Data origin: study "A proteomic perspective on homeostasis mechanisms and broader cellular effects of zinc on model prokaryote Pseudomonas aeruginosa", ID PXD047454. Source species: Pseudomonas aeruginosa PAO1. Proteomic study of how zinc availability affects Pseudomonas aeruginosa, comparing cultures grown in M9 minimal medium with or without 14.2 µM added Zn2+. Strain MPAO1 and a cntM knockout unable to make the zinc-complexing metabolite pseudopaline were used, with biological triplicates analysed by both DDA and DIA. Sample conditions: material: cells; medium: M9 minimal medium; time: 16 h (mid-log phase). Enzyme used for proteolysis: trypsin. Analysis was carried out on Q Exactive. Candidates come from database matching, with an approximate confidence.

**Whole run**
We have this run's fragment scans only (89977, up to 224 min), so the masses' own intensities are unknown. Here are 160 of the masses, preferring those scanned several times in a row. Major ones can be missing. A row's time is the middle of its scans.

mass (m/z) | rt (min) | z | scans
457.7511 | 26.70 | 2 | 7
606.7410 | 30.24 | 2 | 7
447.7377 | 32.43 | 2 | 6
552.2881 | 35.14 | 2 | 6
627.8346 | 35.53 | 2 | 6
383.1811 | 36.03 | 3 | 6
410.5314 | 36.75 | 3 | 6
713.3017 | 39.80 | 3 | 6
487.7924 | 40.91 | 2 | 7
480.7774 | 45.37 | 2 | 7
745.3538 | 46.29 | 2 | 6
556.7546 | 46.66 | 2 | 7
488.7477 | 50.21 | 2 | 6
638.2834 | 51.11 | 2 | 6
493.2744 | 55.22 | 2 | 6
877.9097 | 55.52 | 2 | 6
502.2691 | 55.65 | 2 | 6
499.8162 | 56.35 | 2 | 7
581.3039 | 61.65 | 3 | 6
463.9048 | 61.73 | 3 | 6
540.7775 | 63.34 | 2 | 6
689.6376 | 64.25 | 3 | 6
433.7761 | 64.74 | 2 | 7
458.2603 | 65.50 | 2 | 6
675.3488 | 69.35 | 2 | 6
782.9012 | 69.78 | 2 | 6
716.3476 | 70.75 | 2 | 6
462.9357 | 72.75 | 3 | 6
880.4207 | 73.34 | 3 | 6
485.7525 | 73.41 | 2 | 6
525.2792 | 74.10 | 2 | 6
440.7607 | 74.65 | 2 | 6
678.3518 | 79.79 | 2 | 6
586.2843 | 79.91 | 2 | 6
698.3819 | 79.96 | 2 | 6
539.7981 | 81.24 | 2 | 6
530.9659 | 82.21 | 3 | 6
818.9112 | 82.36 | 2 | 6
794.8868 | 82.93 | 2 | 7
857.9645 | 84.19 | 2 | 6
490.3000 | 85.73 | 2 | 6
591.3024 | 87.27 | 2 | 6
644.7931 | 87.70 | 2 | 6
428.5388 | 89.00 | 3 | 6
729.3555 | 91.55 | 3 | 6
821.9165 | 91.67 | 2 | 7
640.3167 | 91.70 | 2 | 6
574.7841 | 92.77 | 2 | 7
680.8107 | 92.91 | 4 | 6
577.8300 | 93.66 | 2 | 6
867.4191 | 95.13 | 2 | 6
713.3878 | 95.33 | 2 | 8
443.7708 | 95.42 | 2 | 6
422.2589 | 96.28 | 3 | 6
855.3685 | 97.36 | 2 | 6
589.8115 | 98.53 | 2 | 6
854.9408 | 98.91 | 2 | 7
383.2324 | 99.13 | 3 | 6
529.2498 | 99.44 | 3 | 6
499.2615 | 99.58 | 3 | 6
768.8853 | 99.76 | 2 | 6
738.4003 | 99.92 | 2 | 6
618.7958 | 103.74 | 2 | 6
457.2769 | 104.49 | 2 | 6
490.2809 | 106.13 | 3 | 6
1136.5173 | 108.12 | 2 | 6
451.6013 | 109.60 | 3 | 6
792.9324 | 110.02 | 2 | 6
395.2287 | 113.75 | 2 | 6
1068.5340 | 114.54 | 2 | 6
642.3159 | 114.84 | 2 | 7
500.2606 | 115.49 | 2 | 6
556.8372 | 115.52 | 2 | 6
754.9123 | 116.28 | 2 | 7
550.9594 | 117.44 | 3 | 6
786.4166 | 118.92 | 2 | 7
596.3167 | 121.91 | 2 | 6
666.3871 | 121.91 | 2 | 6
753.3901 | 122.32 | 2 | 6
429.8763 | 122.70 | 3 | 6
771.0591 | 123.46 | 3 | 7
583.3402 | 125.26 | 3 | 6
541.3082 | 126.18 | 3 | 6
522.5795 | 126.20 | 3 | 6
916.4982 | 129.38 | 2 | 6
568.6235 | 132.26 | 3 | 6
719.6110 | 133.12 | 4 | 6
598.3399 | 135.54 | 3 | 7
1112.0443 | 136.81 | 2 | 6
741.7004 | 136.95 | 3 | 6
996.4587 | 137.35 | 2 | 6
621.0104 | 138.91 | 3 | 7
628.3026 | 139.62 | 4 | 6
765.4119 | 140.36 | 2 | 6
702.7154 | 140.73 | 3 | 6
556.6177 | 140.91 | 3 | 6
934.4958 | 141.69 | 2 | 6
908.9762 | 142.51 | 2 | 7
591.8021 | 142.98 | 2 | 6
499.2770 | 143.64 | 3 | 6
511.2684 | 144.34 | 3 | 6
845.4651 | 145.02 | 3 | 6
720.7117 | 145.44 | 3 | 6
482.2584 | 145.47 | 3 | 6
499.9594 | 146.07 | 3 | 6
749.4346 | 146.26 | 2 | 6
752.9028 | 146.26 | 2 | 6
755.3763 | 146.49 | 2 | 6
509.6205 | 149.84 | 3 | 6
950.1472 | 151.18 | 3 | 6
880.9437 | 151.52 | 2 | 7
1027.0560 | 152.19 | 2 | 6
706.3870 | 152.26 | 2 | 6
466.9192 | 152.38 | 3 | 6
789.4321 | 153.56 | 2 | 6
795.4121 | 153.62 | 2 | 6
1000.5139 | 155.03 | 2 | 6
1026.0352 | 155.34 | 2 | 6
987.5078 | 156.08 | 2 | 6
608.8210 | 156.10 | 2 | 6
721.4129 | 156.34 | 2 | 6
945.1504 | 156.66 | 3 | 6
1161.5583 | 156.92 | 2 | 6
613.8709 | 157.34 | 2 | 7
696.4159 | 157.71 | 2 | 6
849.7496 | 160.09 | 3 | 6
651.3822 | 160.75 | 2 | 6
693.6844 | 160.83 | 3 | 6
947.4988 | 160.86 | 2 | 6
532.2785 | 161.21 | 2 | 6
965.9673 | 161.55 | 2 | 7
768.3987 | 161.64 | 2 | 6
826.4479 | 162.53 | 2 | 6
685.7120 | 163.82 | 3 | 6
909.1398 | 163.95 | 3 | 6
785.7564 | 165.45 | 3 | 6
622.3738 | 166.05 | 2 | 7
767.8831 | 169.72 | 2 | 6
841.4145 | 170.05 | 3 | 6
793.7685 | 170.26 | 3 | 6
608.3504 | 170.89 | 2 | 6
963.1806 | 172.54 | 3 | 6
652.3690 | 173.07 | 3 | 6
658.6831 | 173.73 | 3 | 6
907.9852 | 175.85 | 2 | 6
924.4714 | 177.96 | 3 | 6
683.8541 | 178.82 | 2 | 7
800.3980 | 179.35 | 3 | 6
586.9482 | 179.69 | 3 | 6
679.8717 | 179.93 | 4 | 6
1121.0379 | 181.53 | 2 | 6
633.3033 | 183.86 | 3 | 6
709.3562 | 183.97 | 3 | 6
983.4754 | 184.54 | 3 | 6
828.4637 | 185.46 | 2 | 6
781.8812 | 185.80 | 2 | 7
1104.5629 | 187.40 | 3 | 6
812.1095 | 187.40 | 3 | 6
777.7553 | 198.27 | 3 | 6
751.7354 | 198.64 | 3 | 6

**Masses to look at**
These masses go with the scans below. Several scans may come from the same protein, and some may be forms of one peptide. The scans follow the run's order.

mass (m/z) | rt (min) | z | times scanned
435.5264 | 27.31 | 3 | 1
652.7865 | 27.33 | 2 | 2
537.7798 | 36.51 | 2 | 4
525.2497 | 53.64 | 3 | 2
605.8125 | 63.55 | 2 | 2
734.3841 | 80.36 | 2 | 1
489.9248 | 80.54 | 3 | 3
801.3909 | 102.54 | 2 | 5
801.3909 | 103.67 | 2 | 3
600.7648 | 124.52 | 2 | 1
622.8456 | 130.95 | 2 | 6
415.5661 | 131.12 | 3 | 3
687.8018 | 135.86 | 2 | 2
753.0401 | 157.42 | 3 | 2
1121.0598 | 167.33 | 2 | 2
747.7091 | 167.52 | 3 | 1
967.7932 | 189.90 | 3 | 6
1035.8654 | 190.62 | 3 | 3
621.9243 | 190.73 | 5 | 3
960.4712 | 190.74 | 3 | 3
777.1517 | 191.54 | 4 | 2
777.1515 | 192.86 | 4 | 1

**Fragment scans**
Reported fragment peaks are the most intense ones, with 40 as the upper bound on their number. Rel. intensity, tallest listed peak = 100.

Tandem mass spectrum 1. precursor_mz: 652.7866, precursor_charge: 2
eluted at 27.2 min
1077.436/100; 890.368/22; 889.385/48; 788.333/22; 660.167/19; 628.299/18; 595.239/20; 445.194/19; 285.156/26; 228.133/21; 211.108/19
Fragment ions: 211.11 [b2-NH3] | 228.13 [b2] | 285.16 [b3] | 445.19 [y7^2+] | 628.30 [y5] | 788.33 [y6] | 889.39 [y7] | 1077.44 [y9]
Peptide: VQGMTC[Carbamidomethyl]GHC[Carbamidomethyl]VR [0.99]
From: Cation transporter (CAZ10_19680, A0A073A2Y9)

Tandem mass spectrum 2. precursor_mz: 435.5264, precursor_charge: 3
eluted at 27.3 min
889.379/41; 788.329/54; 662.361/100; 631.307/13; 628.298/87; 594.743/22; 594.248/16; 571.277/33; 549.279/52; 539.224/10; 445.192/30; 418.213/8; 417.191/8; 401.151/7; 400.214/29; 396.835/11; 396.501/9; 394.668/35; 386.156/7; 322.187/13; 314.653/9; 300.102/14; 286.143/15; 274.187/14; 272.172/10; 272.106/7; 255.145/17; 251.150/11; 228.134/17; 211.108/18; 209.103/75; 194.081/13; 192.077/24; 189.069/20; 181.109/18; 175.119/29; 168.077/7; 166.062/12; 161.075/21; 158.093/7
The same neutral mass as scan 1, at another charge and at about the same time. Recurring here: that scan's b2, y5, y6, y7 and y7^2+.
Fragment ions: 158.09 [y1-NH3] | 161.08 [internal GM-CO] | 175.12 [y1] | 189.07 [internal GM] | 211.11 [b2-NH3] | 228.13 [b2] | 274.19 [y2] | 286.14 [y4^2+] | 314.65 [y5^2+] | 386.16 [y6-NH3^2+] | 394.67 [y6^2+] | 417.19 [y3-NH3] | 445.19 [y7^2+] | 539.22 [y9^2+] | 571.28 [y4] | 594.25 [y10-H2O^2+] | 594.74 [y10-NH3^2+] | 628.30 [y5] | 788.33 [y6] | 889.38 [y7]
Peptide: VQGMTC[Carbamidomethyl]GHC[Carbamidomethyl]VR [0.99]
From: Cation transporter (CAZ10_19680, A0A073A2Y9)

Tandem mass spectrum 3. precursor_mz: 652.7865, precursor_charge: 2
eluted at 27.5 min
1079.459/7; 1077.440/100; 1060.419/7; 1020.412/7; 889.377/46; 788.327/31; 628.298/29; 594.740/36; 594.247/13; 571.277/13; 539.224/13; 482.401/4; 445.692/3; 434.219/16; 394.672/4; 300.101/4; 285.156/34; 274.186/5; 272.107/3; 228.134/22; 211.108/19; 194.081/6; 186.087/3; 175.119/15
The same precursor as scan 1 and at about the same time. Recurring here: scan 1's b2, b3, y5, y6, y7 and y9.
Fragment ions: 175.12 [y1] | 186.09 [internal QG] | 211.11 [b2-NH3] | 228.13 [b2] | 274.19 [y2] | 285.16 [b3] | 394.67 [y6^2+] | 434.22 [y3] | 539.22 [y9^2+] | 571.28 [y4] | 594.25 [y10-H2O^2+] | 594.74 [y10-NH3^2+] | 628.30 [y5] | 788.33 [y6] | 889.38 [y7] | 1020.41 [y8] | 1060.42 [y9-NH3] | 1077.44 [y9]
Peptide: VQGMTC[Carbamidomethyl]GHC[Carbamidomethyl]VR [0.99]
From: Cation transporter (CAZ10_19680, A0A073A2Y9)

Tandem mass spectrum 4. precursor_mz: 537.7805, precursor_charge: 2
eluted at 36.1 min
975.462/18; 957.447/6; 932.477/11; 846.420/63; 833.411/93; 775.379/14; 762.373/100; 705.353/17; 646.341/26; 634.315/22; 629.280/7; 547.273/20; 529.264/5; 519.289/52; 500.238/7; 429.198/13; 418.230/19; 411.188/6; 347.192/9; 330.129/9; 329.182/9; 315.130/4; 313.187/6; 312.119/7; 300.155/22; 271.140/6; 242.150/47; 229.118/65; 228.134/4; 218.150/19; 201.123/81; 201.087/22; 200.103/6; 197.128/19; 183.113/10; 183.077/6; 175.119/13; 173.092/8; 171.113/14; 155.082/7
Fragment ions: 171.11 [internal AV] | 175.12 [y1] | 183.11 [internal SL-H2O] | 200.10 [internal AGA] | 201.12 [internal SL] | 228.13 [internal VAG] | 242.15 [b3] | 313.19 [b4] | 315.13 [internal AGAD] | 519.29 [y5] | 529.26 [prec-NH3^2+] | 634.32 [y6] | 705.35 [y7] | 762.37 [y8] | 833.41 [y9] | 932.48 [y10]
Peptide: AAVAGADGSSLR [0.99]
From: Acetyl-coenzyme A synthetase 1 (acsA1, Q9I558)
Apparently also in the isolation window: VEAEVEAEAK (2+), giving 218.15 [y2] | 229.12 [b2] | 300.16 [b3] | 347.19 [y3] | 418.23 [y4] | 429.20 [b4] | 547.27 [y5] | 646.34 [y6] | 775.38 [y7] | 846.42 [y8] | 975.46 [y9]

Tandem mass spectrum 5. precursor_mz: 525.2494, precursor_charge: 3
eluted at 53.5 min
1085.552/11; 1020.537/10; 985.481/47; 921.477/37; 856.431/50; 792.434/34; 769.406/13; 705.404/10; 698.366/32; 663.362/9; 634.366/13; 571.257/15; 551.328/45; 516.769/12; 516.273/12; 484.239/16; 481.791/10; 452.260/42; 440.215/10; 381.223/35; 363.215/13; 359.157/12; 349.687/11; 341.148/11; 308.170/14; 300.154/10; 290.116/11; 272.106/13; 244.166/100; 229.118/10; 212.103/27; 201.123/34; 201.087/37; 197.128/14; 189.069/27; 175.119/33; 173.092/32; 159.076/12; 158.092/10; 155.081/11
Fragment ions: 155.08 [internal TA-H2O] | 159.08 [internal GT] | 173.09 [internal TA] | 189.07 [b2] | 201.09 [internal AE] | 201.12 [internal EV-CO] | 229.12 [internal EV] | 244.17 [y2] | 272.11 [b3-H2O] | 290.12 [b3] | 300.15 [internal AEV] | 308.17 [internal VAH] | 349.69 [y6^2+] | 359.16 [internal GTAE] | 363.22 [y3-H2O] | 381.22 [y3] | 452.26 [y4] | 484.24 [y9-H2O^2+] | 551.33 [y5] | 571.26 [b6-H2O] | 634.37 [y6-CH4SO] | 698.37 [y6] | 705.40 [y7-CH4SO] | 769.41 [y7] | 792.43 [y8-CH4SO] | 856.43 [y8] | 921.48 [y9-CH4SO] | 985.48 [y9]
Peptide: MGTAEVESAM[Oxidation]VAHPK [0.99]
From: Acetyl-coenzyme A synthetase 1 (acsA1, Q9I558)

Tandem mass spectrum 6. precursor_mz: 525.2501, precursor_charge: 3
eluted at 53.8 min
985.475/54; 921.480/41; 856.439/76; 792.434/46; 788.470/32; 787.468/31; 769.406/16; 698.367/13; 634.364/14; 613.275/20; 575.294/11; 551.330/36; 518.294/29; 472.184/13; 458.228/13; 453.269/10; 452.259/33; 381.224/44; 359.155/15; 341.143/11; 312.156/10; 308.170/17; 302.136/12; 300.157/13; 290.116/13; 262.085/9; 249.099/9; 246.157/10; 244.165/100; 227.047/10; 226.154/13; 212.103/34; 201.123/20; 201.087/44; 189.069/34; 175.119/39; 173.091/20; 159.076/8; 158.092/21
The same precursor as scan 5 and at about the same time. Shared peaks include that scan's y2, y3, y4, y5, y6, y7, y8 and y9.
Fragment ions: 159.08 [internal GT] | 173.09 [internal TA] | 189.07 [b2] | 201.09 [internal AE] | 226.15 [y2-H2O] | 244.17 [y2] | 290.12 [b3] | 300.16 [internal AEV] | 302.14 [internal TAE] | 308.17 [internal VAH] | 359.16 [internal GTAE] | 381.22 [y3] | 452.26 [y4] | 472.18 [b5-H2O] | 551.33 [y5] | 634.36 [y6-CH4SO] | 698.37 [y6] | 769.41 [y7] | 792.43 [y8-CH4SO] | 856.44 [y8] | 921.48 [y9-CH4SO] | 985.48 [y9]
Peptide: MGTAEVESAM[Oxidation]VAHPK [0.99]
From: Acetyl-coenzyme A synthetase 1 (acsA1, Q9I558)

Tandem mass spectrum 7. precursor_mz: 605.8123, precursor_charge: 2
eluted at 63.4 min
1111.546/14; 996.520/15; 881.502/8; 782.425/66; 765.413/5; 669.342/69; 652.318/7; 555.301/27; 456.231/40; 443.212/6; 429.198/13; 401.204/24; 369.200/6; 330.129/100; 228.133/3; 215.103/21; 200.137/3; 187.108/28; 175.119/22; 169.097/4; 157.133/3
Fragment ions: 175.12 [y1] | 187.11 [a2] | 200.14 [internal LN-CO] | 215.10 [b2] | 228.13 [internal LN] | 330.13 [b3] | 369.20 [y3] | 401.20 [a4] | 429.20 [b4] | 443.21 [internal DDVL] | 456.23 [y4] | 555.30 [y5] | 652.32 [y6-NH3] | 669.34 [y6] | 782.43 [y7] | 881.50 [y8] | 996.52 [y9] | 1111.55 [y10]
Peptide: VDDVLNVSGHR [0.50] or VDDVINVSGHR [0.50]
From: Acetyl-coenzyme A synthetase 1 (acsA1, Q9I558) (or a close relative)

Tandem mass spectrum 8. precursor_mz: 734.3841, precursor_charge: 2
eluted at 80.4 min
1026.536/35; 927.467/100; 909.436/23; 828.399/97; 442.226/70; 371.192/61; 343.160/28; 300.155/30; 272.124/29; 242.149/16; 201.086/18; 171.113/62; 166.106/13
Fragment ions: 171.11 [b2] | 201.09 [internal AE] | 242.15 [internal AAV] | 272.12 [internal AEA] | 300.16 [b3] | 343.16 [internal AEAA] | 371.19 [b4] | 442.23 [b5] | 828.40 [y7] | 927.47 [y8] | 1026.54 [y9]
Peptide: VAEAAVVGMQHDIK [0.90]
From: Acetyl-coenzyme A synthetase 1 (acsA1, Q9I558)

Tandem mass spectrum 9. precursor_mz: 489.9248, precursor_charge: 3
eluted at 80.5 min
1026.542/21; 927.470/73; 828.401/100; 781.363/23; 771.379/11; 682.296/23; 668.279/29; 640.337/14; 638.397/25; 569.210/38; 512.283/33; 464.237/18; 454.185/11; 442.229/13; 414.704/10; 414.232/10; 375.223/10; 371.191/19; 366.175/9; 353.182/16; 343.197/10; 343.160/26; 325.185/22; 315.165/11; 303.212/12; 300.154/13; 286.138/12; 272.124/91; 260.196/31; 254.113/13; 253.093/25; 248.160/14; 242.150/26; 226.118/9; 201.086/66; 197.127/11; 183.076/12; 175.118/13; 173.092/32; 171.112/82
Same neutral mass as scan 8, in a different charge state and at about the same time. The peaks in common include scan 8's b2, b3, b4, b5, y7, y8 and y9.
Fragment ions: 171.11 [b2] | 173.09 [internal AE-CO] | 183.08 [internal AE-H2O] | 201.09 [internal AE] | 242.15 [internal AAV] | 253.09 [internal HD] | 254.11 [internal AEA-H2O] | 260.20 [y2] | 272.12 [internal AEA] | 300.15 [b3] | 343.16 [internal AEAA] | 343.20 [a4] | 353.18 [b4-H2O] | 366.18 [internal HDI] | 371.19 [b4] | 375.22 [y3] | 414.23 [a5] | 414.70 [y7^2+] | 442.23 [b5] | 454.19 [internal GMQH] | 464.24 [y8^2+] | 512.28 [y4] | 640.34 [y5] | 771.38 [y6] | 828.40 [y7] | 927.47 [y8] | 1026.54 [y9]
Peptide: VAEAAVVGMQHDIK [0.99]
From: Acetyl-coenzyme A synthetase 1 (acsA1, Q9I558)

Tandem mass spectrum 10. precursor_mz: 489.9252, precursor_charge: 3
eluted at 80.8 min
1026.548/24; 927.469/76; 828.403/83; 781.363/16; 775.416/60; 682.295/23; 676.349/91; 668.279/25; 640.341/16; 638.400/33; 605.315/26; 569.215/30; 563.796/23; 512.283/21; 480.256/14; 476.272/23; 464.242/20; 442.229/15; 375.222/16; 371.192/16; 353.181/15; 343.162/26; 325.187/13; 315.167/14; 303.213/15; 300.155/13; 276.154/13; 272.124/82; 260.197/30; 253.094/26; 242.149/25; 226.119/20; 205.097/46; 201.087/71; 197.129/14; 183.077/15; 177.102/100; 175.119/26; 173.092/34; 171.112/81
Same neutral mass as scan 8, at another charge and at about the same time. Shared peaks include scan 8's b2, b3, b4, b5, y7, y8 and y9.
Fragment ions: 171.11 [b2] | 242.15 [internal AAV] | 260.20 [y2] | 272.12 [internal AEA] | 300.16 [b3] | 343.16 [internal AEAA] | 353.18 [b4-H2O] | 371.19 [b4] | 375.22 [y3] | 442.23 [b5] | 464.24 [y8^2+] | 512.28 [y4] | 640.34 [y5] | 828.40 [y7] | 927.47 [y8] | 1026.55 [y9]
Peptide: VAEAAVVGMQHDIK [0.99]
From: Acetyl-coenzyme A synthetase 1 (acsA1, Q9I558)
Apparently also in the isolation window: GFVAESLEK (2+), giving 205.10 [b2] | 276.15 [y2] | 476.27 [y4] | 605.32 [y5] | 676.35 [y6] | 775.42 [y7]

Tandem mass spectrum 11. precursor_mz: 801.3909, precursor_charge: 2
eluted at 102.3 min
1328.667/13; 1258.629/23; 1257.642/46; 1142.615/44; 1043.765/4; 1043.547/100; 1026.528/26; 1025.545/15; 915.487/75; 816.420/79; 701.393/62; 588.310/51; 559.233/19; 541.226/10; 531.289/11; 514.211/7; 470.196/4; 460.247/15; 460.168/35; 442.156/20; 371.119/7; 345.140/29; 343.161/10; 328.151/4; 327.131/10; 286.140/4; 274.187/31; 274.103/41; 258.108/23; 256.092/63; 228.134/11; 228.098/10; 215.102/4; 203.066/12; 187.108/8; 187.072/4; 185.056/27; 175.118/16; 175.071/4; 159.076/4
Fragment ions: 159.08 [internal SA] | 175.07 [a2] | 175.12 [y1] | 185.06 [b2-H2O] | 187.07 [internal AD] | 187.11 [internal DV-CO] | 203.07 [b2] | 215.10 [internal DV] | 228.13 [internal VQ] | 256.09 [b3-H2O] | 258.11 [internal AAD] | 274.10 [b3] | 274.19 [y2] | 286.14 [internal ADV] | 327.13 [b4-H2O] | 343.16 [internal DVQ] | 345.14 [b4] | 442.16 [b5-H2O] | 460.17 [b5] | 460.25 [y4] | 531.29 [y5] | 541.23 [b6-H2O] | 559.23 [b6] | 588.31 [y6] | 701.39 [y7] | 816.42 [y8] | 915.49 [y9] | 1025.55 [y10-H2O] | 1026.53 [y10-NH3] | 1043.55 [y10] | 1142.62 [y11] | 1257.64 [y12] | 1328.67 [y13]
Peptide: DSAADVQVDLGAGEVR [0.99]
From: Cation transporter (CAZ10_19680, A0A073A2Y9)

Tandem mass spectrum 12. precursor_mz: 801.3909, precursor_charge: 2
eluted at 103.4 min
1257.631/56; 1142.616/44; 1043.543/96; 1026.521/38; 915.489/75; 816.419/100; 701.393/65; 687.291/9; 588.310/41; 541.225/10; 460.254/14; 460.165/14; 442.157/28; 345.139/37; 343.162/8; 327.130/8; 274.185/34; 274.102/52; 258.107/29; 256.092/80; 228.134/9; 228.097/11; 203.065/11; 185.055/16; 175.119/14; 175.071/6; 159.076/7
Same precursor as scan 11. The peaks in common include that scan's y4, y6, y7, y8, y9, y10, y11 and y12.
Fragment ions: 159.08 [internal SA] | 175.07 [a2] | 175.12 [y1] | 185.06 [b2-H2O] | 203.07 [b2] | 228.13 [internal VQ] | 256.09 [b3-H2O] | 258.11 [internal AAD] | 274.10 [b3] | 274.19 [y2] | 327.13 [b4-H2O] | 343.16 [internal DVQ] | 345.14 [b4] | 442.16 [b5-H2O] | 460.17 [b5] | 460.25 [y4] | 541.23 [b6-H2O] | 588.31 [y6] | 687.29 [b7] | 701.39 [y7] | 816.42 [y8] | 915.49 [y9] | 1026.52 [y10-NH3] | 1043.54 [y10] | 1142.62 [y11] | 1257.63 [y12]
Peptide: DSAADVQVDLGAGEVR [0.99]
From: Cation transporter (CAZ10_19680, A0A073A2Y9)

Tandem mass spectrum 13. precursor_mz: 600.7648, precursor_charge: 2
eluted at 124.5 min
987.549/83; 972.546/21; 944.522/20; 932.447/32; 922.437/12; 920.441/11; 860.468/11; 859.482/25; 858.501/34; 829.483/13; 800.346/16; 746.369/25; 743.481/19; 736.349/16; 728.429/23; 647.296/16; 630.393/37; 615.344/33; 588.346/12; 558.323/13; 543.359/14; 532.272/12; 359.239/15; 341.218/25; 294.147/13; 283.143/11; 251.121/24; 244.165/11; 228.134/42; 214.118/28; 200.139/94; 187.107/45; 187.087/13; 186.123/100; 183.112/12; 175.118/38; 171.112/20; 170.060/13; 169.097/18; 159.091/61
Fragment ions: 159.09 [W immonium] | 187.11 [a2] | 294.15 [y2] | 736.35 [y6-CH4SO] | 800.35 [y6]
Peptide: DVWYDDLM[Oxidation]K [0.90]
From: Acetyl-coenzyme A synthetase 1 (acsA1, Q9I558)
Apparently also in the isolation window: NVEDLSAIALR (2+), giving 175.12 [y1] | 214.12 [b2] | 359.24 [y3] | 543.36 [y5] | 630.39 [y6] | 743.48 [y7] | 858.50 [y8] | 987.55 [y9]

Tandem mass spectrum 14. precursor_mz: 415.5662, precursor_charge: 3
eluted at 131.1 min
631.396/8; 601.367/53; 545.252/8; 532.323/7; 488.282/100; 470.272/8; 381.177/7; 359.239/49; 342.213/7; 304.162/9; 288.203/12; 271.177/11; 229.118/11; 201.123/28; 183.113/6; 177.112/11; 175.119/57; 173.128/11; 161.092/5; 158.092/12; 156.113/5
Fragment ions: 158.09 [y1-NH3] | 175.12 [y1] | 201.12 [a2] | 229.12 [b2] | 271.18 [y2-NH3] | 288.20 [y2] | 342.21 [y3-NH3] | 359.24 [y3] | 470.27 [y4-H2O] | 488.28 [y4] | 545.25 [b5] | 601.37 [y5]
Peptide: LDSTQVLEAIR [0.99]
From: Cation transporter (CAZ10_19680, A0A073A2Y9)

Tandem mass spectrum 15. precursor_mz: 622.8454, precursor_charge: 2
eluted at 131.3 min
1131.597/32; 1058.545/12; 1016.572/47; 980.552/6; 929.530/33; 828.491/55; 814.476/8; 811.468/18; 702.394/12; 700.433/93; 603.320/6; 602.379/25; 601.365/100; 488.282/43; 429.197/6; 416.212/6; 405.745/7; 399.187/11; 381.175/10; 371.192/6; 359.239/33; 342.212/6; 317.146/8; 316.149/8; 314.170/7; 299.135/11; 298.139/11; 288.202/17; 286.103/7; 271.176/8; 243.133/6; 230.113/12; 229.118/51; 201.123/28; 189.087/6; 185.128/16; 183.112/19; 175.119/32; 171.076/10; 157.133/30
The same neutral mass as scan 14, in a different charge state and at about the same time. Recurring here: scan 14's b2, y1, y2, y3, y4 and y5.
Fragment ions: 157.13 [internal AI-CO] | 171.08 [internal ST-H2O] | 175.12 [y1] | 185.13 [internal AI] | 189.09 [internal ST] | 201.12 [a2] | 229.12 [b2] | 230.11 [internal TQ] | 243.13 [internal LE] | 271.18 [y2-NH3] | 288.20 [y2] | 298.14 [b3-H2O] | 299.14 [internal STQ-H2O] | 314.17 [internal LEA] | 316.15 [b3] | 317.15 [internal STQ] | 342.21 [y3-NH3] | 359.24 [y3] | 399.19 [b4-H2O] | 405.75 [y7-H2O^2+] | 416.21 [internal STQV] | 488.28 [y4] | 601.37 [y5] | 700.43 [y6] | 811.47 [y7-NH3] | 828.49 [y7] | 929.53 [y8] | 1016.57 [y9] | 1131.60 [y10]
Peptide: LDSTQVLEAIR [0.99]
From: Cation transporter (CAZ10_19680, A0A073A2Y9)

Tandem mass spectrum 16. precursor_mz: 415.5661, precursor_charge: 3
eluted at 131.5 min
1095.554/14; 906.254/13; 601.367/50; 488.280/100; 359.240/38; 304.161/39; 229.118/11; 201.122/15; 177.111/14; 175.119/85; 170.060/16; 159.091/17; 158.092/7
Same neutral mass as scan 15, at another charge and at about the same time. The peaks in common include that scan's b2, y1, y3, y4 and y5.
Fragment ions: 158.09 [y1-NH3] | 175.12 [y1] | 201.12 [a2] | 229.12 [b2] | 359.24 [y3] | 488.28 [y4] | 601.37 [y5]
Peptide: LDSTQVLEAIR [0.99]
From: Cation transporter (CAZ10_19680, A0A073A2Y9)

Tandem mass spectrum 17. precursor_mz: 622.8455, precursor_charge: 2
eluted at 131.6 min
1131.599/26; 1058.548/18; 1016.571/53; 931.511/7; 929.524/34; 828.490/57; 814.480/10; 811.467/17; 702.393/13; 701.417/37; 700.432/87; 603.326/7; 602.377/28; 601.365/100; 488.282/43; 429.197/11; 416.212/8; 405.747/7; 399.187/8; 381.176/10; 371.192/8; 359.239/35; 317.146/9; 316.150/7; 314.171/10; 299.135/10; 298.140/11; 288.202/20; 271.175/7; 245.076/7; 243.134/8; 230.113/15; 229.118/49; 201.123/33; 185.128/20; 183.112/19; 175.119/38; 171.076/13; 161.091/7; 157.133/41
Same neutral mass as scan 16, in a different charge state and at about the same time. The peaks in common include scan 16's b2, y1, y3, y4 and y5.
Fragment ions: 157.13 [internal AI-CO] | 175.12 [y1] | 185.13 [internal AI] | 201.12 [a2] | 229.12 [b2] | 230.11 [internal TQ] | 243.13 [internal LE] | 271.18 [y2-NH3] | 288.20 [y2] | 298.14 [b3-H2O] | 299.14 [internal STQ-H2O] | 314.17 [internal LEA] | 316.15 [b3] | 317.15 [internal STQ] | 359.24 [y3] | 399.19 [b4-H2O] | 405.75 [y7-H2O^2+] | 416.21 [internal STQV] | 488.28 [y4] | 601.37 [y5] | 700.43 [y6] | 811.47 [y7-NH3] | 828.49 [y7] | 1016.57 [y9] | 1131.60 [y10]
Peptide: LDSTQVLEAIR [0.99]
From: Cation transporter (CAZ10_19680, A0A073A2Y9)

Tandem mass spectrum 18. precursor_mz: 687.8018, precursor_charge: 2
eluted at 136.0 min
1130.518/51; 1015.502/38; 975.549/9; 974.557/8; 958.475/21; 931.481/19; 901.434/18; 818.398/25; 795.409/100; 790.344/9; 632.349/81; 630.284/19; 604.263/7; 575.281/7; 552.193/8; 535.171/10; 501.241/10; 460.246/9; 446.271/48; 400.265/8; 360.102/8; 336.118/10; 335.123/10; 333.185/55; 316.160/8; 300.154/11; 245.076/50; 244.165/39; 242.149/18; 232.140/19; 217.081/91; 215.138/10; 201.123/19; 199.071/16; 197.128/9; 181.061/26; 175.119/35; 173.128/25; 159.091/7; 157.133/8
Fragment ions: 159.09 [W immonium] | 175.12 [y1] | 197.13 [internal IT-H2O] | 215.14 [internal IT] | 217.08 [a2] | 232.14 [y2] | 245.08 [b2] | 316.16 [y3-NH3] | 333.19 [y3] | 336.12 [internal DGY] | 360.10 [b3] | 446.27 [y4] | 630.28 [y10^2+] | 632.35 [y5] | 795.41 [y6] | 958.48 [y7] | 1015.50 [y8] | 1130.52 [y9]
Peptide: DEDGYYWITGR [0.99]
From: Acetyl-coenzyme A synthetase 1 (acsA1, Q9I558) (or a close relative)

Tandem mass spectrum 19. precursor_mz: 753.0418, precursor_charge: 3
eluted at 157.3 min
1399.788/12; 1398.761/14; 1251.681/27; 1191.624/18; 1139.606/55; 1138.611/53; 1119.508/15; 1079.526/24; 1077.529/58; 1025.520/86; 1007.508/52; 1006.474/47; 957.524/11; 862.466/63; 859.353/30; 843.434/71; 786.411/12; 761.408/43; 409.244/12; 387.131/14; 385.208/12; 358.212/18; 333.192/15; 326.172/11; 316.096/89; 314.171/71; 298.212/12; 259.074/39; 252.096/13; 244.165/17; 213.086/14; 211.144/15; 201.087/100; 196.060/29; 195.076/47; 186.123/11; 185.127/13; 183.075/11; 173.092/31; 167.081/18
Fragment ions: 186.12 [internal GK] | 211.14 [internal PL] | 213.09 [b2-CH4SO] | 244.17 [y2] | 259.07 [b2-H2O] | 316.10 [b3-H2O] | 326.17 [internal DPL] | 358.21 [internal PLF] | 387.13 [b4-H2O] | 761.41 [y8] | 859.35 [b8] | 862.47 [y9] | 1007.51 [y10-H2O] | 1025.52 [y10] | 1119.51 [b10] | 1138.61 [y11] | 1139.61 [y11 iso1] | 1251.68 [y12] | 1398.76 [y13]
Peptide: EM[Oxidation]GAEDPLFILYTSGSTGKPK [0.90]
From: Acetyl-coenzyme A synthetase 1 (acsA1, Q9I558)
Apparently also in the isolation window: EALLAYGPNLEWK (2+), giving 201.09 [b2] | 314.17 [b3] | 333.19 [y2] | 786.41 [y6] | 843.43 [y7] | 1077.53 [y9]

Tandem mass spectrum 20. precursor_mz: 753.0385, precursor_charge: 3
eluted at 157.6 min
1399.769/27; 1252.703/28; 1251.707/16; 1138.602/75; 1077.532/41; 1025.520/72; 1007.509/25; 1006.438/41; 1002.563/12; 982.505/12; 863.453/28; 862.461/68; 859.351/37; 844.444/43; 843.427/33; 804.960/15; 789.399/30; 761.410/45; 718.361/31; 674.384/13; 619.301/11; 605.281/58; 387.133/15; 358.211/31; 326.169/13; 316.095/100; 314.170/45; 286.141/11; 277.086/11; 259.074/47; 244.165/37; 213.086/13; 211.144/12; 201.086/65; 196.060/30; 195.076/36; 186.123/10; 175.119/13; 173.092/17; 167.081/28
The same precursor as scan 19 and at about the same time. Recurring here: scan 19's b8, y2, y8, y9, y10, y11 and y12.
Fragment ions: 173.09 [internal AE-CO] | 186.12 [internal GK] | 201.09 [internal AE] | 211.14 [internal PL] | 213.09 [b2-CH4SO] | 244.17 [y2] | 259.07 [b2-H2O] | 277.09 [b2] | 316.10 [b3-H2O] | 326.17 [internal DPL] | 358.21 [internal PLF] | 387.13 [b4-H2O] | 674.38 [y7] | 761.41 [y8] | 804.96 [y15^2+] | 844.44 [y9-H2O] | 859.35 [b8] | 862.46 [y9] | 982.51 [y19-NH3^2+] | 1006.44 [b9] | 1007.51 [y10-H2O] | 1025.52 [y10] | 1138.60 [y11] | 1251.71 [y12]
Peptide: EM[Oxidation]GAEDPLFILYTSGSTGKPK [0.99]
From: Acetyl-coenzyme A synthetase 1 (acsA1, Q9I558)

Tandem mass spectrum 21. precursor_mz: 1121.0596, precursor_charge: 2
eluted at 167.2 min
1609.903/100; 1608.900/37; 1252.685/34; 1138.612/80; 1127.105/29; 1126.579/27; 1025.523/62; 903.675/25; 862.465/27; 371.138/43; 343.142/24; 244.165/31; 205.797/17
Relative to scan 20, the neutral mass is about 15.99 Da lighter. The peaks in common include scan 20's y2, y9, y10 and y11.
Fragment ions: 244.17 [y2] | 371.14 [b4-H2O] | 862.47 [y9] | 1025.52 [y10] | 1138.61 [y11] | 1608.90 [y15]
Peptide: EMGAEDPLFILYTSGSTGKPK [0.90]
From: Acetyl-coenzyme A synthetase 1 (acsA1, Q9I558)

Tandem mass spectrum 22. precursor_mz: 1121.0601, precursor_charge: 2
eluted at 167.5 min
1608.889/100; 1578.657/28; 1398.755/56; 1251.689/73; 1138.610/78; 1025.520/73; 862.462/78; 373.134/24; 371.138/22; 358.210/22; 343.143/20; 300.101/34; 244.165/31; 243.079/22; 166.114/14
Same precursor as scan 21 and at about the same time. Shared peaks include that scan's y2, y9, y10, y11 and y15.
Fragment ions: 243.08 [b2-H2O] | 244.17 [y2] | 300.10 [b3-H2O] | 358.21 [internal PLF] | 371.14 [b4-H2O] | 373.13 [internal GAED] | 862.46 [y9] | 1025.52 [y10] | 1138.61 [y11] | 1251.69 [y12] | 1398.76 [y13] | 1608.89 [y15]
Peptide: EMGAEDPLFILYTSGSTGKPK [0.90]
From: Acetyl-coenzyme A synthetase 1 (acsA1, Q9I558)

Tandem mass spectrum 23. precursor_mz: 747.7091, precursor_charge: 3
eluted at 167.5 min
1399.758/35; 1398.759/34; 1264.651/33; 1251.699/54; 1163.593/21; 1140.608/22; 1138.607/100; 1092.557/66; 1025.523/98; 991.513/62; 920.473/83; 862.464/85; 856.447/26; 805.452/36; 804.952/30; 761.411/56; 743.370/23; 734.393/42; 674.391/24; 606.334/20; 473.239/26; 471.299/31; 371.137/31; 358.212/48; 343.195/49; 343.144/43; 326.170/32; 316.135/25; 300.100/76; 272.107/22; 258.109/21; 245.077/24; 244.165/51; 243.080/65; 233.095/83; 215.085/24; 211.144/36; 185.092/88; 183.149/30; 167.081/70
Same neutral mass as scan 22, at another charge and at about the same time. Shared peaks include scan 22's y2, y9, y10, y11, y12 and y13.
Fragment ions: 183.15 [internal PL-CO] | 211.14 [internal PL] | 233.10 [a2] | 243.08 [b2-H2O] | 244.17 [y2] | 245.08 [internal ED] | 258.11 [internal GAE] | 300.10 [b3-H2O] | 326.17 [internal DPL] | 358.21 [internal PLF] | 371.14 [b4-H2O] | 473.24 [internal DPLF] | 761.41 [y8] | 804.95 [y15^2+] | 805.45 [y15^2+ iso1] | 862.46 [y9] | 1025.52 [y10] | 1138.61 [y11] | 1251.70 [y12] | 1398.76 [y13] | 1399.76 [y13 iso1]
Peptide: EMGAEDPLFILYTSGSTGKPK [0.90]
From: Acetyl-coenzyme A synthetase 1 (acsA1, Q9I558)

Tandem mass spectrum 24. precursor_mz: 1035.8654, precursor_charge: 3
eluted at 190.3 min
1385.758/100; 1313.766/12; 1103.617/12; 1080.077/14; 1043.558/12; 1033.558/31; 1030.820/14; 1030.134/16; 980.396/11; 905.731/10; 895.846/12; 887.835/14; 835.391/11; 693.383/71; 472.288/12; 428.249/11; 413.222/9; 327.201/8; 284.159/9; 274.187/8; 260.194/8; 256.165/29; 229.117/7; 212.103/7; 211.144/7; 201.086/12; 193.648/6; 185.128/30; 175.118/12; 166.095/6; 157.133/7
Fragment ions: 157.13 [a2] | 175.12 [y1] | 185.13 [b2] | 201.09 [internal AE] | 229.12 [internal DI] | 256.17 [b3] | 327.20 [b4] | 413.22 [y3] | 693.38 [y12^2+] | 835.39 [b8] | 1033.56 [y8] | 1385.76 [y12]
Peptide: IAAAEYDTLGDISTLADPGVVQHLIETHR [0.90]
From: Acetyl-coenzyme A synthetase 1 (acsA1, Q9I558)

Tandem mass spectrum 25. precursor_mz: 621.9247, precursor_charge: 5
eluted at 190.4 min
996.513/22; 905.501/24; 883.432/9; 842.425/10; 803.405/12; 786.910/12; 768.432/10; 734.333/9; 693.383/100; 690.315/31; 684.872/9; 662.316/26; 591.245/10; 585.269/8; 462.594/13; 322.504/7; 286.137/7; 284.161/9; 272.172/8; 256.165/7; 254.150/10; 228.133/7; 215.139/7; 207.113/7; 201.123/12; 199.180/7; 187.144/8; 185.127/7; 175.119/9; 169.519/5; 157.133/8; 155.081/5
Same neutral mass as scan 24, at another charge and at about the same time. Shared peaks include that scan's b2, b3, y1 and y12^2+.
Fragment ions: 155.08 [internal PG] | 157.13 [a2] | 175.12 [y1] | 185.13 [b2] | 187.14 [internal TL-CO] | 201.12 [internal IS] | 207.11 [y3^2+] | 215.14 [internal TL] | 228.13 [internal VQ] | 254.15 [internal PGV] | 256.17 [b3] | 286.14 [internal LGD] | 462.59 [y12^3+] | 684.87 [y12-NH3^2+] | 693.38 [y12^2+] | 734.33 [b7] | 768.43 [y6] | 905.50 [y7]
Peptide: IAAAEYDTLGDISTLADPGVVQHLIETHR [0.90]
From: Acetyl-coenzyme A synthetase 1 (acsA1, Q9I558)

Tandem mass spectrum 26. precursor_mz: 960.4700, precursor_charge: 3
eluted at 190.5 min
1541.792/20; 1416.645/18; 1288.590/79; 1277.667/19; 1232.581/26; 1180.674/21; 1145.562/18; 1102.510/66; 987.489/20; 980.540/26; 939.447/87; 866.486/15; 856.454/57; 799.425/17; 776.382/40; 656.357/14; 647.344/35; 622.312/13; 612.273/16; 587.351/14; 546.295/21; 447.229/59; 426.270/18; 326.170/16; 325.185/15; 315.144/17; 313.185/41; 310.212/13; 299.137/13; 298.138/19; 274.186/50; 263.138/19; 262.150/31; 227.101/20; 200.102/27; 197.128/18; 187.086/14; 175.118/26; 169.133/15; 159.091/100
Fragment ions: 159.09 [W immonium] | 175.12 [y1] | 227.10 [internal EP] | 262.15 [y2] | 298.14 [internal PEA] | 315.14 [internal WQ] | 325.19 [internal PIN] | 447.23 [y4] | 546.30 [y5] | 612.27 [internal PEAWQ] | 622.31 [internal PINPEA] | 647.34 [y6] | 656.36 [b7] | 776.38 [y7] | 866.49 [b9] | 939.45 [y8] | 980.54 [b10] | 1102.51 [y9] | 1277.67 [b13] | 1288.59 [y10] | 1416.65 [y11]
Peptide: LLGSVGEPINPEAWQWYYETVGQSR [0.99]
From: Acetyl-coenzyme A synthetase 1 (acsA1, Q9I558)

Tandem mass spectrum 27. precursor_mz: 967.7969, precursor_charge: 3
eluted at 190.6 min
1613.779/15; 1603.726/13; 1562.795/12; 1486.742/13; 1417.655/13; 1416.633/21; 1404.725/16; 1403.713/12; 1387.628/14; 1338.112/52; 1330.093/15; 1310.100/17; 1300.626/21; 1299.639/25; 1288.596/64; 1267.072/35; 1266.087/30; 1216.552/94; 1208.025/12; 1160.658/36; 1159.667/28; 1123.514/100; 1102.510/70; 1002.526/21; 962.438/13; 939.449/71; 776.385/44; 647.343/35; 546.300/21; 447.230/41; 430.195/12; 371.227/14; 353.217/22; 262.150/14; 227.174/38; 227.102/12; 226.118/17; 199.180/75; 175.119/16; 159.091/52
Compared with scan 26, this peptide measures about 21.98 Da heavier. Shared peaks include scan 26's y4, y5, y6, y7, y8, y9, y10 and y11. Moved by the same mass: that scan's b13 to 1299.64.
Fragment ions: 159.09 [W immonium] | 175.12 [y1] | 199.18 [a2] | 227.10 [internal EP] | 227.17 [b2] | 262.15 [y2] | 353.22 [b4-H2O] | 371.23 [b4] | 447.23 [y4] | 546.30 [y5] | 647.34 [y6] | 776.39 [y7] | 939.45 [y8] | 1102.51 [y9] | 1123.51 [y18^2+] | 1208.03 [y20-NH3^2+] | 1216.55 [y20^2+] | 1266.09 [y21^2+] | 1288.60 [y10] | 1299.64 [b13] | 1338.11 [y23^2+] | 1416.63 [y11] | 1613.78 [b15]
Peptide: LLGSVGEPINPEAWQWYYETVGQSR, carrying a sodium ion in place of a proton (+21.982 Da) at an undetermined site [0.90]
From: Acetyl-coenzyme A synthetase 1 (acsA1, Q9I558)

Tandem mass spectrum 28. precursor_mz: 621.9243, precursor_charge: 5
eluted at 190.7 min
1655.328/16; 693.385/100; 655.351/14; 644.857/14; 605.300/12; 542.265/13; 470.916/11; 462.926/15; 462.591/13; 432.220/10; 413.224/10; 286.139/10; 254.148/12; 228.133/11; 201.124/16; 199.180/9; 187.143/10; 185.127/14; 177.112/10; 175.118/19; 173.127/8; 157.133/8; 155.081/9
Same precursor as scan 25 and at about the same time. Shared peaks include that scan's b2, y1, y12^2+ and y12^3+.
Fragment ions: 155.08 [internal PG] | 157.13 [a2] | 173.13 [internal IS-CO] | 175.12 [y1] | 185.13 [b2] | 201.12 [internal IS] | 228.13 [internal VQ] | 254.15 [internal PGV] | 286.14 [internal LGD] | 413.22 [y3] | 462.59 [y12^3+] | 462.93 [y12^3+ iso1] | 542.27 [y4] | 644.86 [y11^2+] | 655.35 [y5] | 693.39 [y12^2+]
Peptide: IAAAEYDTLGDISTLADPGVVQHLIETHR [0.90]
From: Acetyl-coenzyme A synthetase 1 (acsA1, Q9I558)

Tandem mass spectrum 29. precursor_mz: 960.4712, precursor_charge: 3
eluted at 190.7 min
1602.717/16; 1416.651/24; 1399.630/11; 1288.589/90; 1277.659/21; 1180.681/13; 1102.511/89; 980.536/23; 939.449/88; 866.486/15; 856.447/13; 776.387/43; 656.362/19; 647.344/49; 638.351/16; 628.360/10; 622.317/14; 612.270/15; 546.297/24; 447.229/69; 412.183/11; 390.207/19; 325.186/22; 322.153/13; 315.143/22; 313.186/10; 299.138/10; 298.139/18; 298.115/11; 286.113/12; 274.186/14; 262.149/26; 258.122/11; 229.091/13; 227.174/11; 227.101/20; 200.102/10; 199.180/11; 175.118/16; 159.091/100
Same precursor as scan 26 and at about the same time. Recurring here: that scan's y4, y5, y6, y7, y8, y9, y10 and y11.
Fragment ions: 159.09 [W immonium] | 175.12 [y1] | 199.18 [a2] | 227.10 [internal EP] | 227.17 [b2] | 258.12 [internal AW] | 262.15 [y2] | 298.14 [internal PEA] | 315.14 [internal WQ] | 325.19 [internal PIN] | 390.21 [y3] | 412.18 [internal NPEA] | 447.23 [y4] | 546.30 [y5] | 612.27 [internal PEAWQ] | 622.32 [internal PINPEA] | 628.36 [a7] | 638.35 [b7-H2O] | 647.34 [y6] | 656.36 [b7] | 776.39 [y7] | 866.49 [b9] | 939.45 [y8] | 980.54 [b10] | 1102.51 [y9] | 1277.66 [b13] | 1288.59 [y10] | 1399.63 [y11-NH3] | 1416.65 [y11] | 1602.72 [y12]
Peptide: LLGSVGEPINPEAWQWYYETVGQSR [0.99]
From: Acetyl-coenzyme A synthetase 1 (acsA1, Q9I558)

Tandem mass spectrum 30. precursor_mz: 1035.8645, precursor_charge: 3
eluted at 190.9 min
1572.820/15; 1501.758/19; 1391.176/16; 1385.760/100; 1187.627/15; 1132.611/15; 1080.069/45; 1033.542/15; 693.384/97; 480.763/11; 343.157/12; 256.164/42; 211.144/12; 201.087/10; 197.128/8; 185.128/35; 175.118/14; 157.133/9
Same precursor as scan 24. The peaks in common include that scan's b2, b3, y1, y8, y12 and y12^2+.
Fragment ions: 157.13 [a2] | 175.12 [y1] | 185.13 [b2] | 201.09 [internal AE] | 256.16 [b3] | 343.16 [internal AAAE] | 693.38 [y12^2+] | 1033.54 [y8] | 1132.61 [y9] | 1385.76 [y12]
Peptide: IAAAEYDTLGDISTLADPGVVQHLIETHR [0.60] or something else [0.40]
From: Acetyl-coenzyme A synthetase 1 (acsA1, Q9I558), if the peptide is right

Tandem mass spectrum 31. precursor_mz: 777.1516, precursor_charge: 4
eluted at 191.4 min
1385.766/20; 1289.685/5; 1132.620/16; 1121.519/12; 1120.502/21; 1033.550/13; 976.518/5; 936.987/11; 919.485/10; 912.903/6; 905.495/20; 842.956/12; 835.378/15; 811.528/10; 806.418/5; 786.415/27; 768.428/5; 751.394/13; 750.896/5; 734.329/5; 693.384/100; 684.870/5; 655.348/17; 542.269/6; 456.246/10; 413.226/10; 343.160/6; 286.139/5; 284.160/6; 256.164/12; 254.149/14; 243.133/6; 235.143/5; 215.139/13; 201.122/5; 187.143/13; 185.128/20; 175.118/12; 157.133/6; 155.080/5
Same neutral mass as scan 24, at another charge. The peaks in common include that scan's b2, b3, b8, y1, y3, y8, y12 and y12^2+.
Fragment ions: 155.08 [internal PG] | 157.13 [a2] | 175.12 [y1] | 185.13 [b2] | 187.14 [internal TL-CO] | 201.12 [internal IS] | 215.14 [internal TL] | 243.13 [internal IE] | 254.15 [internal PGV] | 256.16 [b3] | 286.14 [internal LGD] | 343.16 [internal AAAE] | 413.23 [y3] | 456.25 [b5] | 542.27 [y4] | 655.35 [y5] | 684.87 [y12-NH3^2+] | 693.38 [y12^2+] | 734.33 [b7] | 750.90 [y13^2+] | 768.43 [y6] | 786.42 [y14^2+] | 835.38 [b8] | 842.96 [y15^2+] | 905.50 [y7] | 936.99 [y17^2+] | 1033.55 [y8] | 1120.50 [b11] | 1132.62 [y9] | 1385.77 [y12]
Peptide: IAAAEYDTLGDISTLADPGVVQHLIETHR [0.99]
From: Acetyl-coenzyme A synthetase 1 (acsA1, Q9I558)

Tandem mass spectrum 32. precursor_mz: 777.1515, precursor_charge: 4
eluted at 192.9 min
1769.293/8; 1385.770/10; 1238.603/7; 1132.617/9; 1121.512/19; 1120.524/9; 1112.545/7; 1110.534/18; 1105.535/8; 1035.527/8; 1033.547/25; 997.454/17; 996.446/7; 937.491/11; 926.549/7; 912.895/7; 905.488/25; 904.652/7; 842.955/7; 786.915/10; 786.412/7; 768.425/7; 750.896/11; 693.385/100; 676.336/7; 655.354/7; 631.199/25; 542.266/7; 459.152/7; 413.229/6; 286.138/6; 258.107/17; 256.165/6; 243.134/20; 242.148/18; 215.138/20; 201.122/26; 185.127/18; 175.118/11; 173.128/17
The same precursor as scan 31. Shared peaks include that scan's y7, y8, y9, y12, y12^2+, y13^2+, y14^2+ and y15^2+.
Fragment ions: 173.13 [internal IS-CO] | 175.12 [y1] | 185.13 [b2] | 201.12 [internal IS] | 215.14 [internal TL] | 243.13 [internal IE] | 256.17 [b3] | 286.14 [internal LGD] | 413.23 [y3] | 542.27 [y4] | 655.35 [y5] | 693.39 [y12^2+] | 750.90 [y13^2+] | 768.43 [y6] | 786.41 [y14^2+] | 786.92 [y14^2+ iso1] | 842.96 [y15^2+] | 905.49 [y7] | 1033.55 [y8] | 1120.52 [b11] | 1132.62 [y9] | 1385.77 [y12]
Peptide: IAAAEYDTLGDISTLADPGVVQHLIETHR [0.99]
From: Acetyl-coenzyme A synthetase 1 (acsA1, Q9I558)

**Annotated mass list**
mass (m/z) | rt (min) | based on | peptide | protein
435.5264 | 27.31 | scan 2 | VQGMTC[Carbamidomethyl]GHC[Carbamidomethyl]VR | Cation transporter (A0A073A2Y9)
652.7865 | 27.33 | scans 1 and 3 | VQGMTC[Carbamidomethyl]GHC[Carbamidomethyl]VR | Cation transporter (A0A073A2Y9)
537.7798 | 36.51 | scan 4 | AAVAGADGSSLR | acsA1
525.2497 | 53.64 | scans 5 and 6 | MGTAEVESAM[Oxidation]VAHPK | acsA1
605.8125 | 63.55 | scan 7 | VDDVLNVSGHR (I or L uncertain) | acsA1 (or a close relative)
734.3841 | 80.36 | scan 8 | VAEAAVVGMQHDIK | acsA1
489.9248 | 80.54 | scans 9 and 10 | VAEAAVVGMQHDIK | acsA1
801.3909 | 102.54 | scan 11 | DSAADVQVDLGAGEVR | Cation transporter (A0A073A2Y9)
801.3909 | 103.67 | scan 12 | DSAADVQVDLGAGEVR | Cation transporter (A0A073A2Y9)
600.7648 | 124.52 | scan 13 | DVWYDDLM[Oxidation]K | acsA1
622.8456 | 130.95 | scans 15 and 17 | LDSTQVLEAIR | Cation transporter (A0A073A2Y9)
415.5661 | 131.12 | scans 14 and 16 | LDSTQVLEAIR | Cation transporter (A0A073A2Y9)
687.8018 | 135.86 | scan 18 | DEDGYYWITGR | acsA1 (or a close relative)
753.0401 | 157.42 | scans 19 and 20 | EM[Oxidation]GAEDPLFILYTSGSTGKPK | acsA1
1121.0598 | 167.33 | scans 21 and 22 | EMGAEDPLFILYTSGSTGKPK | acsA1
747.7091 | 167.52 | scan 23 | EMGAEDPLFILYTSGSTGKPK | acsA1
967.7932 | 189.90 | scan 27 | LLGSVGEPINPEAWQWYYETVGQSR, carrying a sodium ion in place of a proton (+21.982 Da) at an undetermined site | acsA1
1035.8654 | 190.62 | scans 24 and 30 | IAAAEYDTLGDISTLADPGVVQHLIETHR | acsA1
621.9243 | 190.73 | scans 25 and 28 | IAAAEYDTLGDISTLADPGVVQHLIETHR | acsA1
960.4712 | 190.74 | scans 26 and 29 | LLGSVGEPINPEAWQWYYETVGQSR | acsA1
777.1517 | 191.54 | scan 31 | IAAAEYDTLGDISTLADPGVVQHLIETHR | acsA1
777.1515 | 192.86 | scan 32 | IAAAEYDTLGDISTLADPGVVQHLIETHR | acsA1

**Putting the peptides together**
- Scans 1, 2, 3, 11, 12, 14, 15, 16 and 17: 3 peptides of Cation transporter (CAZ10_19680, A0A073A2Y9). These scans cover residues 6-16, 26-41 and 46-56 of its 65 residues.
- Scans 4, 5, 6, 7, 8, 9, 10, 13, 18, 19, 20, 21, 22, 23, 24, 25, 26, 27, 28, 29, 31 and 32: 9 peptides of Acetyl-coenzyme A synthetase 1 (acsA1, Q9I558). These scans cover residues 234-242, 252-272, 370-406, 505-555 and 618-646 of its 651 residues. 2 of the peptides could also come from a close relative. Scan 30 may belong here too.